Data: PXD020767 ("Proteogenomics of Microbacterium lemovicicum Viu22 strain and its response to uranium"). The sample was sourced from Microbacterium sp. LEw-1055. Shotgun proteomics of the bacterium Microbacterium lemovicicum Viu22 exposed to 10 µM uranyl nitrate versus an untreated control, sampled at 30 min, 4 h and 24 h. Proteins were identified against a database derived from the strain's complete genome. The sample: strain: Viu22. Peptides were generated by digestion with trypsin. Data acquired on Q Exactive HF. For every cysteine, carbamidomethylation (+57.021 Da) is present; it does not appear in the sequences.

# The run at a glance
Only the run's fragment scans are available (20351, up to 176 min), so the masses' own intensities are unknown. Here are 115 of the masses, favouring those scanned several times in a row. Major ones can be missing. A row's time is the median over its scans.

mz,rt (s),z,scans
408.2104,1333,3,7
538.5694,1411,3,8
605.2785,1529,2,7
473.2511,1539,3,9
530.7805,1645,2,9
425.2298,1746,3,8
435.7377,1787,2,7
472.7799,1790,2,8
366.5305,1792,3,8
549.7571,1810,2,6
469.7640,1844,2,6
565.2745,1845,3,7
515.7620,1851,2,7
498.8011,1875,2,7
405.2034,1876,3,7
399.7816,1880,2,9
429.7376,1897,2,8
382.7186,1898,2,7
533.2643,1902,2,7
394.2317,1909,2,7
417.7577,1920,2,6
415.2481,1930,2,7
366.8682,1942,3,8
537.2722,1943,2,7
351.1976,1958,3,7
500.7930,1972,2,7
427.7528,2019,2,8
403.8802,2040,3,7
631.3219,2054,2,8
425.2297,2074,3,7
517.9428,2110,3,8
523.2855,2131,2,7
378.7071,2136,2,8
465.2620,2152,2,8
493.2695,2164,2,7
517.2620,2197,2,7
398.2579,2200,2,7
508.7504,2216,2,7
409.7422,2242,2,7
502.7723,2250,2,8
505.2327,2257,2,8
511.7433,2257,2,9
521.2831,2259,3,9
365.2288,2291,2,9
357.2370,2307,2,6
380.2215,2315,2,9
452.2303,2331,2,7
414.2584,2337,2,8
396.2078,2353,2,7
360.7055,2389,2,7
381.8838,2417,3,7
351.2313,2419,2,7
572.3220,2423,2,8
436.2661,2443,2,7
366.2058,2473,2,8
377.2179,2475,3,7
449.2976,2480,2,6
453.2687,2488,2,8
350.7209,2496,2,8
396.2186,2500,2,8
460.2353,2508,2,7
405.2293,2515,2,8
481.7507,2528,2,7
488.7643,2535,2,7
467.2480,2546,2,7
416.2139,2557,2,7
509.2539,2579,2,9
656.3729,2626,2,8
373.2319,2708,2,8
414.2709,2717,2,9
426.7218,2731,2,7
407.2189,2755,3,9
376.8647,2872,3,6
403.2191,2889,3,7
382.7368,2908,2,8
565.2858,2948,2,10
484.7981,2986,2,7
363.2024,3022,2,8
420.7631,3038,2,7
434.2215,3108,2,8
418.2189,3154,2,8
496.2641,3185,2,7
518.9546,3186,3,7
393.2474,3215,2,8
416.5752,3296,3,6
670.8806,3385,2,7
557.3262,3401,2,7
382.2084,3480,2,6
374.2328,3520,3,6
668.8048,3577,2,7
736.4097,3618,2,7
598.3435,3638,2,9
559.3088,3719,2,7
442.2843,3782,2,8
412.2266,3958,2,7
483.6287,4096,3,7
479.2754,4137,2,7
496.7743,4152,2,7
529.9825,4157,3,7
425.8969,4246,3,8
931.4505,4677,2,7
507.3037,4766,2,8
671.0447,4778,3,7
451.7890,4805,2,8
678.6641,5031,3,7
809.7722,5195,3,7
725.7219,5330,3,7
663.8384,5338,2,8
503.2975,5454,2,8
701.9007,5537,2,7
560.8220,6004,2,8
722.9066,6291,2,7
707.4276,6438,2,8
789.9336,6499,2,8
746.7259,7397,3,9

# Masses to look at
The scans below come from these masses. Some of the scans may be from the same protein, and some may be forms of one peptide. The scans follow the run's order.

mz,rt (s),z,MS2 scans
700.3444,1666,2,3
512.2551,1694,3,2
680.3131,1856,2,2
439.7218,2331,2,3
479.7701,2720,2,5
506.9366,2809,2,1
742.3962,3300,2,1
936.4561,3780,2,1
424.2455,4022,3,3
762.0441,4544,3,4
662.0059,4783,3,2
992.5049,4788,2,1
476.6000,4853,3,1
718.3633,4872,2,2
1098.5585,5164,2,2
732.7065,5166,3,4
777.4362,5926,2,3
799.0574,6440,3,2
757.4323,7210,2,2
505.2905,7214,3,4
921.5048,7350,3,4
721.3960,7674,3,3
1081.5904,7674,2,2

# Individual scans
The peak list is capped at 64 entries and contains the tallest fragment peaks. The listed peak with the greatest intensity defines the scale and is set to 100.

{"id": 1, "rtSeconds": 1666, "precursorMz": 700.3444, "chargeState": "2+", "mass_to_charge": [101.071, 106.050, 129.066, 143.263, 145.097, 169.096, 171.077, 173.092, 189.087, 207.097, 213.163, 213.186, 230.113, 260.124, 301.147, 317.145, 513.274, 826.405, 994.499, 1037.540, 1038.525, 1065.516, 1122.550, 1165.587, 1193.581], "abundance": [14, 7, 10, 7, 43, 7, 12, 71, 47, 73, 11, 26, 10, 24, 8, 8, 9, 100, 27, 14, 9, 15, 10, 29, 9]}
Labelled peaks: 106.05: y1 +S; 207.10: y2 +T; 173.09: b2 +TA; 260.12: b3 +S; 513.27: b5 +PR; 826.41: b8 +PTD; 994.50: b10 +PA; 1065.52: b11 +A; 1122.55: b12 +G; 1193.58: b13 +A; 189.09: y2-H2O; 317.15: y4-H2O; 145.10: a2; 1037.54: a11; 101.07: int(AG-CO); 129.07: int(AG); 169.10: int(PA); 230.11: int(GAT)
Putative peptide: TASPRPTDPAAGATS (confidence 99%)

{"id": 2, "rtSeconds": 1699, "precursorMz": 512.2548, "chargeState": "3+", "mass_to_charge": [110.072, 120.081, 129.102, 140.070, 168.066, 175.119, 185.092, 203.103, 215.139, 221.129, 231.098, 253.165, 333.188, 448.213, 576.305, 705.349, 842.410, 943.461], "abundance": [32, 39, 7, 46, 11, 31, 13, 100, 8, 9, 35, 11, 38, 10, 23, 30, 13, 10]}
Labelled peaks: 175.12: y1 +R; 333.19: y3 +AS; 448.21: y4 +D; 576.31: y5 +K; 705.35: y6 +E; 842.41: y7 +H; 943.46: y8 +T; 231.10: b2 +TE; 203.10: a2; 215.14: int(LT); 110.07: immonium H; 120.08: immonium F
Putative peptide: TELTFTHEKDASR (confidence 99%)

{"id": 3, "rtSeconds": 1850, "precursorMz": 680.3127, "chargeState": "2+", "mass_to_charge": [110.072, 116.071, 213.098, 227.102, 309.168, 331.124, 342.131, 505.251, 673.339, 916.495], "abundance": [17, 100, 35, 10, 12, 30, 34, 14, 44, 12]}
Labelled peaks: 116.07: y1 +P; 505.25: b6; 673.34: b8 +PA; 227.10: int(PE); 342.13: int(PED); 110.07: immonium H
Putative peptide: GAAHPAPAPEDETP (confidence 60%); alternatively another sequence or form (confidence 40%)

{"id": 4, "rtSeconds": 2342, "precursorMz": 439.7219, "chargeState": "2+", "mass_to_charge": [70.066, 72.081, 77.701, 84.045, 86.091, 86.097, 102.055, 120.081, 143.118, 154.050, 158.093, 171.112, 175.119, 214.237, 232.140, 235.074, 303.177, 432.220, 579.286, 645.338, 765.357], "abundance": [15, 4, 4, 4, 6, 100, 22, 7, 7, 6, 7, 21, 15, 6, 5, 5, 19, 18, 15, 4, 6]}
Labelled peaks: 175.12: y1 +R; 232.14: y2 +G; 303.18: y3 +A; 432.22: y4 +E; 579.29: y5 +F; 765.36: y7 +GE; 171.11: b2 +LG; 158.09: y1-NH3; 143.12: a2; 84.05: immonium E-H2O; 86.10: immonium L/I; 102.06: immonium E; 120.08: immonium F
Putative peptide: LGEFEAGR (confidence 99%)

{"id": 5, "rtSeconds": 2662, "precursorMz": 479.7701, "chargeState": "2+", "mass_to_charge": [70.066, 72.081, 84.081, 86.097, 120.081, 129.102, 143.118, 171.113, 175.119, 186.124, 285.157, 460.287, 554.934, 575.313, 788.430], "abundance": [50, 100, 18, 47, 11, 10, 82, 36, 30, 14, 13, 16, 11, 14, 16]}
Labelled peaks: 175.12: y1 +R; 460.29: y4 +SVV; 575.31: y5 +D; 788.43: y7 +NV; 171.11: b2 +AV; 285.16: b3 +N; 143.12: a2; 72.08: immonium V
Putative peptide: AVNVDSVVR (confidence 99%)
Protein: Segregation and condensation protein B (MTE01_06590, A0A4Y3QHQ7, Microbacterium testaceum)

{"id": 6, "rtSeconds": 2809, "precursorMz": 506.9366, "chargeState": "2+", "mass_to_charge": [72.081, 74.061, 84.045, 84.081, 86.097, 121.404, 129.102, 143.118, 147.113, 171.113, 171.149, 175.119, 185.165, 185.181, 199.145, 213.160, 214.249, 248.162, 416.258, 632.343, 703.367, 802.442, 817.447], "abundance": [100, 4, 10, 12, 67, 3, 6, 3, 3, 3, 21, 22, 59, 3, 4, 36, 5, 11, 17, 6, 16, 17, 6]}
Labelled peaks: no ion series assigned
Putative peptide: unidentified

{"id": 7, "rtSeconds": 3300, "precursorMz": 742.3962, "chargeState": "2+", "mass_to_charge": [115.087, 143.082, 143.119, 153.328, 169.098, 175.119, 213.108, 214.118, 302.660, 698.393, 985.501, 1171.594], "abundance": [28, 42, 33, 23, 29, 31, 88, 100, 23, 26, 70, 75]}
Labelled peaks: 175.12: y1 +R; 698.39: y7; 985.50: y10 +TAD; 1171.59: y12 +SV; 143.08: b2 +AA; 214.12: b3 +A; 115.09: a2; 169.10: int(PA)
Putative peptide: AAAVSVTADNPALAGR (confidence 90%)

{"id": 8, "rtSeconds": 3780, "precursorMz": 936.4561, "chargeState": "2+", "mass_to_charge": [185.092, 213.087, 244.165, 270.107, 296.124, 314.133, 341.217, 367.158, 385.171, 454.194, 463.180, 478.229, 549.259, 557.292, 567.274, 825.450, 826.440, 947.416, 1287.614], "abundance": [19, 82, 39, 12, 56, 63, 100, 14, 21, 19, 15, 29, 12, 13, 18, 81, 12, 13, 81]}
Labelled peaks: 244.17: y2 +PK; 341.22: y3 +P; 825.45: y9; 1287.61: y13; 213.09: b2 +PD; 314.13: b3 +T; 385.17: b4 +A; 296.12: b3-H2O; 367.16: b4-H2O; 454.19: b5-H2O; 567.27: b6-H2O; 185.09: a2; 463.18: int(PSYD)
Putative peptide: PDTASLPSYDPSAGATPPK (confidence 90%)

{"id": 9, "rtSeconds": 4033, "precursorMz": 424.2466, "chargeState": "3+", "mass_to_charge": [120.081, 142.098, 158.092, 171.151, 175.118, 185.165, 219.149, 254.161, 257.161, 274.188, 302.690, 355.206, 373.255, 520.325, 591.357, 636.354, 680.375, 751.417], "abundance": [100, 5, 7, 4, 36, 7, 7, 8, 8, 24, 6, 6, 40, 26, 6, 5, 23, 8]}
Labelled peaks: 175.12: y1 +R; 274.19: y2 +V; 373.26: y3 +V; 520.33: y4 +F; 591.36: y5 +A; 355.21: b3 +TPR; 680.38: b6 +PLD; 751.42: b7 +A; 158.09: y1-NH3; 257.16: y2-NH3; 254.16: int(PR); 120.08: immonium F
Putative peptide: TPRPLDAFVVR (confidence 99%)

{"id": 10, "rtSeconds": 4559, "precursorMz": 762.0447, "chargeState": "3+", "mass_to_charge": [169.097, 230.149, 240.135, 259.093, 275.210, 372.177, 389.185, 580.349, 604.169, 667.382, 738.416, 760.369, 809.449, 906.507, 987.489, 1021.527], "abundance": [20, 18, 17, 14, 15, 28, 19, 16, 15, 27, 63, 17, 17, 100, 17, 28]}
Labelled peaks: 275.21: y2 +KK; 580.35: y5 +GFT; 667.38: y6 +S; 738.42: y7 +A; 809.45: y8 +A; 906.51: y9 +P; 1021.53: y10 +D; 389.19: b3 +MKE; 760.37: b6 +LEE; 987.49: b8 +LN; 169.10: int(PA); 230.15: int(TK); 240.14: int(PAA); 259.09: int(EE); 372.18: int(ELE)
Putative peptide: MKELEELNFEDPAASGFTKK (confidence 99%)

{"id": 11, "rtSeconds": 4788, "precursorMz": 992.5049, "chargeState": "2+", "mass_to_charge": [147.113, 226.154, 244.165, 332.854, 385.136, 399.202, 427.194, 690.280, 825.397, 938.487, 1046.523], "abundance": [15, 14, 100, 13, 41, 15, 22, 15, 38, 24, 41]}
Labelled peaks: 147.11: y1 +K; 244.17: y2 +P; 1046.52: y10; 427.19: b4; 825.40: b8; 938.49: b9 +L; 226.15: y2-H2O; 385.14: int(PGDD)
Putative peptide: TSTHVDLALPGDDAYALPK (confidence 90%)

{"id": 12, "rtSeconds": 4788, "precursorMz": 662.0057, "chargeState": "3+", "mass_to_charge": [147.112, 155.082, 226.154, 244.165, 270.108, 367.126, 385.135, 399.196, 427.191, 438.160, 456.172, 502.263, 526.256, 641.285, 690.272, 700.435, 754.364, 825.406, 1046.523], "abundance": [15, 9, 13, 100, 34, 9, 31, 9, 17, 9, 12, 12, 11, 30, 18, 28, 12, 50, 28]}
The same neutral mass as scan 11, in a different charge state and at about the same time. The peaks in common include scan 11's b4, b8, y1, y2 and y10.
Labelled peaks: 147.11: y1 +K; 244.17: y2 +P; 1046.52: y10; 427.19: b4; 526.26: b5 +V; 641.29: b6 +D; 754.36: b7 +L; 825.41: b8 +A; 226.15: y2-H2O; 399.20: a4; 155.08: int(PG); 270.11: int(PGD); 385.14: int(PGDD); 456.17: int(PGDDA)
Putative peptide: TSTHVDLALPGDDAYALPK (confidence 90%)

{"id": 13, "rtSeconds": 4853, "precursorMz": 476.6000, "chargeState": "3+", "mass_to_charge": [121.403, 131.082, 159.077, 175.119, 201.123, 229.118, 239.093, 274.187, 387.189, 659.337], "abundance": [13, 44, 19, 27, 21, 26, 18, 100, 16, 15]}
Labelled peaks: 175.12: y1 +R; 274.19: y2 +V; 159.08: b2 +SA; 387.19: b4 +VE; 131.08: a2; 201.12: int(VE-CO); 229.12: int(VE)
Putative peptide: SAVEVLVANGVDVR (confidence 90%)

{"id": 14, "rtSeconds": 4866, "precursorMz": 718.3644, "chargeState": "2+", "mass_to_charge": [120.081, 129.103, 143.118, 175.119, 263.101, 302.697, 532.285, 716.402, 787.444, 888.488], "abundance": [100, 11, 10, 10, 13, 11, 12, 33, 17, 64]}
Labelled peaks: 175.12: y1 +R; 532.29: y5; 716.40: y7 +AL; 787.44: y8 +A; 888.49: y9 +T; 263.10: b2 +FD; 120.08: immonium F
Putative peptide: FDDGITAALAQSAR (confidence 90%)

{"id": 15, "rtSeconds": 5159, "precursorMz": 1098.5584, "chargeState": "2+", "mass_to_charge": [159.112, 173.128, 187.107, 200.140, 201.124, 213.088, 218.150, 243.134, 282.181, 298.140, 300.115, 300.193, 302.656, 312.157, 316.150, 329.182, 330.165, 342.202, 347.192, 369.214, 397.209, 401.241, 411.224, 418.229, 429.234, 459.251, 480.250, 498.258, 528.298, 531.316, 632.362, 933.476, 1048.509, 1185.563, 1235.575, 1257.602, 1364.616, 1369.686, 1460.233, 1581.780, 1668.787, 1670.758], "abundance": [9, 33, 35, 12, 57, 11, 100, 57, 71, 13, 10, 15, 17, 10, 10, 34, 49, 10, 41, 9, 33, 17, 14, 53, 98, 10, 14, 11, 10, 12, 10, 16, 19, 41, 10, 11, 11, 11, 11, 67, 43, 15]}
Labelled peaks: 218.15: y2 +AK; 347.19: y3 +E; 418.23: y4 +A; 531.32: y5 +I; 632.36: y6 +T; 933.48: y9 +TEA; 1048.51: y10 +D; 1185.56: y11 +H; 1369.69: y13 +LA; 1581.78: y15 +PD; 1668.79: y16 +S; 187.11: b2 +VS; 300.19: b3 +I; 429.23: b4 +E; 528.30: b5 +V; 200.14: y2-H2O; 201.12: y2-NH3; 329.18: y3-H2O; 330.17: y3-NH3; 282.18: b3-H2O; 411.22: b4-H2O; 159.11: a2; 401.24: a4; 213.09: int(PD); 243.13: int(IE); 298.14: int(EVS-H2O); 316.15: int(EVS); 342.20: int(IEV); 397.21: int(PDLA)
Putative peptide: VSIEVSPDLAHDTEATIAEAK (confidence 99%)

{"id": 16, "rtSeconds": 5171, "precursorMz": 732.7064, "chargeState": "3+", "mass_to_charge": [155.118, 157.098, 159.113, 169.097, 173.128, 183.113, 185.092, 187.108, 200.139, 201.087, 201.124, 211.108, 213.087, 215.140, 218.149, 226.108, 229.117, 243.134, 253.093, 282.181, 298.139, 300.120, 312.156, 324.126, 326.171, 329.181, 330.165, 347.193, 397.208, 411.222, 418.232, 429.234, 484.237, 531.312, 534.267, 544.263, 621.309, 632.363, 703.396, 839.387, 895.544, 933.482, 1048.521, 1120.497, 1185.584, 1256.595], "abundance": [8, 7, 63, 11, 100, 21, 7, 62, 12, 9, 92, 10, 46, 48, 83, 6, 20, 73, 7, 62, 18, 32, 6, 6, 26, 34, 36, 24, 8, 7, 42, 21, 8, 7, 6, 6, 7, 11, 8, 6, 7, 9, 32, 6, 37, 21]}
Same neutral mass as scan 15, at another charge and at about the same time. Shared peaks include that scan's y2, y3, y4, y5, y6, y9, y10 and y11.
Labelled peaks: 218.15: y2 +AK; 347.19: y3 +E; 418.23: y4 +A; 531.31: y5 +I; 632.36: y6 +T; 703.40: y7 +A; 933.48: y9 +TE; 1048.52: y10 +D; 1185.58: y11 +H; 1256.60: y12 +A; 187.11: b2 +VS; 429.23: b4 +IE; 200.14: y2-H2O; 201.12: y2-NH3; 329.18: y3-H2O; 330.17: y3-NH3; 169.10: b2-H2O; 282.18: b3-H2O; 411.22: b4-H2O; 159.11: a2; 157.10: int(SP-CO); 185.09: int(SP); 201.09: int(EA); 211.11: int(EV-H2O); 213.09: int(PD); 215.14: int(TI); 229.12: int(EV); 243.13: int(IE); 253.09: int(HD); 300.12: int(SPD); 326.17: int(PDL); 397.21: int(PDLA); 534.27: int(PDLAH)
Putative peptide: VSIEVSPDLAHDTEATIAEAK (confidence 99%)

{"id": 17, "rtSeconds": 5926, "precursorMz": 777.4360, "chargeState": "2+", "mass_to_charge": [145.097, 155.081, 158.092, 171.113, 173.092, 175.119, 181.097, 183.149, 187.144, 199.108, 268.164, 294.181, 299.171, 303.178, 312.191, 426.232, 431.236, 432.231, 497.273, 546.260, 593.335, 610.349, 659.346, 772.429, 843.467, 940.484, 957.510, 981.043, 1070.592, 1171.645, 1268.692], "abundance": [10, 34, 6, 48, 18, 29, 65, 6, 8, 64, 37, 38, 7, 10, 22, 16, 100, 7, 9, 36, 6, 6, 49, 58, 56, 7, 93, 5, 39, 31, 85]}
Labelled peaks: 175.12: y1 +R; 303.18: y3 +GA; 431.24: y4 +Q; 546.26: y5 +D; 659.35: y6 +I; 772.43: y7 +L; 843.47: y8 +A; 957.51: y9 +N; 1070.59: y10 +L; 1171.65: y11 +T; 1268.69: y12 +P; 173.09: b2 +AT; 158.09: y1-NH3; 940.48: y9-NH3; 155.08: b2-H2O; 268.16: b3-H2O; 145.10: a2; 171.11: int(PT-CO); 181.10: int(PT-H2O); 199.11: int(PT); 294.18: int(TLP-H2O); 299.17: int(LNA); 312.19: int(TLP); 426.23: int(PTLN); 497.27: int(PTLNA)
Putative peptide: ATLPTLNALIDQGAR (confidence 99%)

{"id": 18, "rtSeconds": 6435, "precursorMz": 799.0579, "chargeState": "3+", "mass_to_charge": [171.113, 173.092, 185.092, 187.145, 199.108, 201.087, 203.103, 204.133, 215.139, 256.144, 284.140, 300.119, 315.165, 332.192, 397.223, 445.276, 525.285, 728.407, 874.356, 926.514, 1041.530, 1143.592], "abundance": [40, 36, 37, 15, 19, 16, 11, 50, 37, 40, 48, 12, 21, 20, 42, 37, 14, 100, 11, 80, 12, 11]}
Labelled peaks: 204.13: y2 +GK; 332.19: y3 +Q; 445.28: y4 +L; 728.41: y6 +PW; 926.51: y8 +PT; 1041.53: y9 +D; 201.09: b2 +AE; 315.17: y3-NH3; 173.09: a2; 171.11: int(PT-CO); 185.09: int(TT-H2O); 187.15: int(IT-CO); 199.11: int(PT); 203.10: int(TT); 215.14: int(IT); 256.14: int(PW-CO); 284.14: int(PW); 397.22: int(PWL); 525.29: int(PWLQ)
Putative peptide: AEGTNGSQFFITTDPTPWLQGK (confidence 90%)
Protein: Peptidyl-prolyl cis-trans isomerase (DC432_03995, A0A2T7WUV7, Microbacterium testaceum)

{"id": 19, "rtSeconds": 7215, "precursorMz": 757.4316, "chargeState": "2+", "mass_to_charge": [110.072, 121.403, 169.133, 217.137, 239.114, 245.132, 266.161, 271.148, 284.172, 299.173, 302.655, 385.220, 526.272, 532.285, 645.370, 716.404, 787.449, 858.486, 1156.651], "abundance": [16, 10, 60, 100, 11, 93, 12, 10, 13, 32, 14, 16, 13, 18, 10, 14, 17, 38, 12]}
Labelled peaks: 284.17: y2 +HK; 385.22: y3 +T; 532.29: y4 +F; 645.37: y5 +L; 716.40: y6 +A; 787.45: y7 +A; 858.49: y8 +A; 1156.65: y11 +ANL; 245.13: b2 +LM; 266.16: y2-H2O; 526.27: b5-NH3; 217.14: a2; 239.11: int(TH); 299.17: int(LAN); 110.07: immonium H
Putative peptide: LMLANLAAALFTHK (confidence 99%)

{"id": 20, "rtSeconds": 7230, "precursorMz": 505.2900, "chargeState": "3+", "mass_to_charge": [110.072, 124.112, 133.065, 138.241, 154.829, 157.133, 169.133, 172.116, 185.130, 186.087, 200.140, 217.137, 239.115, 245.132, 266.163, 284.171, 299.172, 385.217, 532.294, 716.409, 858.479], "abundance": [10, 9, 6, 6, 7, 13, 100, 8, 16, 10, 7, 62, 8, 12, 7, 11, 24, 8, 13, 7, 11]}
Same neutral mass as scan 19, at another charge and at about the same time. Recurring here: that scan's b2, y2, y3, y4, y6 and y8.
Labelled peaks: 284.17: y2 +HK; 385.22: y3 +T; 532.29: y4 +F; 716.41: y6 +AL; 858.48: y8 +AA; 245.13: b2 +LM; 217.14: a2; 299.17: int(LAN); 110.07: immonium H
Putative peptide: LMLANLAAALFTHK (confidence 90%)

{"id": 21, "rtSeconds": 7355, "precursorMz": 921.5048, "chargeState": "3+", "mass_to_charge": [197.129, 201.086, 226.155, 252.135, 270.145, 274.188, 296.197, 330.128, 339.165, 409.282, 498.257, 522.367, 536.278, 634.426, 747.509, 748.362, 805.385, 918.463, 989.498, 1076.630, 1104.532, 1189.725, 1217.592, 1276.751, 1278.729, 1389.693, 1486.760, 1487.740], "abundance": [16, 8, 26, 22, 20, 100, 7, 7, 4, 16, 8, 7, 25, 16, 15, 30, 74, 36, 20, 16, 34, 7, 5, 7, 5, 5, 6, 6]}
Labelled peaks: 274.19: y2 +VR; 536.28: y4 +FD; 748.36: y6 +PD; 805.39: y7 +G; 918.46: y8 +L; 989.50: y9 +A; 1104.53: y10 +D; 1217.59: y11 +I; 1389.69: y13 +AT; 1486.76: y14 +P; 226.16: b2 +PK; 634.43: b6; 747.51: b7 +I; 1076.63: b10 +AEE; 1189.73: b11 +L; 1276.75: b12 +S; 197.13: int(PV); 201.09: int(AE); 252.14: int(PAT-H2O); 270.15: int(PAT); 296.20: int(PVV); 330.13: int(AEE); 409.28: int(PVVL); 498.26: int(PATID); 522.37: int(PVVLI)
Putative peptide: PKPVVLIAEELSPATIDALGPDFDVR (confidence 99%)

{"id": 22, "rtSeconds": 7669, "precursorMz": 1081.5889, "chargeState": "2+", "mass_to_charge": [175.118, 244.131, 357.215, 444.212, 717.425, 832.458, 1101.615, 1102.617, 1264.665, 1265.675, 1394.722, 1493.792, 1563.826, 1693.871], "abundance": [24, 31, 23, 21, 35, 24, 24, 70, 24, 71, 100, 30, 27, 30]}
Labelled peaks: 175.12: y1 +R; 717.43: y6; 832.46: y7 +D; 1101.62: y10 +GLV; 1264.67: y11 +Y; 1563.83: y14 +AVE
Putative peptide: ILSGVEAVEYGLVDQVLTTR (confidence 90%)

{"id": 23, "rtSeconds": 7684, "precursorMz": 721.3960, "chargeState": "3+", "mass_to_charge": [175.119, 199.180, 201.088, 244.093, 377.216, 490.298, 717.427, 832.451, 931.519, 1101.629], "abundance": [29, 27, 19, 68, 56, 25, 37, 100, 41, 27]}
Same neutral mass as scan 22, at another charge and at about the same time. The peaks in common include scan 22's y1, y6, y7 and y10.
Labelled peaks: 175.12: y1 +R; 377.22: y3 +TT; 490.30: y4 +L; 717.43: y6 +QV; 832.45: y7 +D; 931.52: y8 +V; 1101.63: y10 +GL; 199.18: a2; 201.09: int(EA); 244.09: int(DQ)
Putative peptide: ILSGVEAVEYGLVDQVLTTR (confidence 90%)

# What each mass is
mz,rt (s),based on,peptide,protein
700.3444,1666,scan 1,TASPRPTDPAAGATS,-
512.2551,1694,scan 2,TELTFTHEKDASR,-
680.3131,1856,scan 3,GAAHPAPAPEDETP (uncertain),-
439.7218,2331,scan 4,LGEFEAGR,-
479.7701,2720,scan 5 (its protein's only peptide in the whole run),AVNVDSVVR,Segregation and condensation protein B (A0A4Y3QHQ7) (rests on one peptide)
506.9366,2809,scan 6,unlabelled,-
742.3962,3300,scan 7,AAAVSVTADNPALAGR,-
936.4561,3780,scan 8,PDTASLPSYDPSAGATPPK,-
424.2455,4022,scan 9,TPRPLDAFVVR,-
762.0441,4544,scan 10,MKELEELNFEDPAASGFTKK,-
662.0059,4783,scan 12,TSTHVDLALPGDDAYALPK,-
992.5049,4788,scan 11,TSTHVDLALPGDDAYALPK,-
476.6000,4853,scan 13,SAVEVLVANGVDVR,-
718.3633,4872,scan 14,FDDGITAALAQSAR,-
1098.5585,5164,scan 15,VSIEVSPDLAHDTEATIAEAK,-
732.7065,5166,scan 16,VSIEVSPDLAHDTEATIAEAK,-
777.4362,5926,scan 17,ATLPTLNALIDQGAR,-
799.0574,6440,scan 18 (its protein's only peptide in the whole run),AEGTNGSQFFITTDPTPWLQGK,Peptidyl-prolyl cis-trans isomerase (A0A2T7WUV7) (rests on one peptide)
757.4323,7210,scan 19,LMLANLAAALFTHK,-
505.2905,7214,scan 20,LMLANLAAALFTHK,-
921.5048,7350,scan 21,PKPVVLIAEELSPATIDALGPDFDVR,-
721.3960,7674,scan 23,ILSGVEAVEYGLVDQVLTTR,-
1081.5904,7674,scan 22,ILSGVEAVEYGLVDQVLTTR,-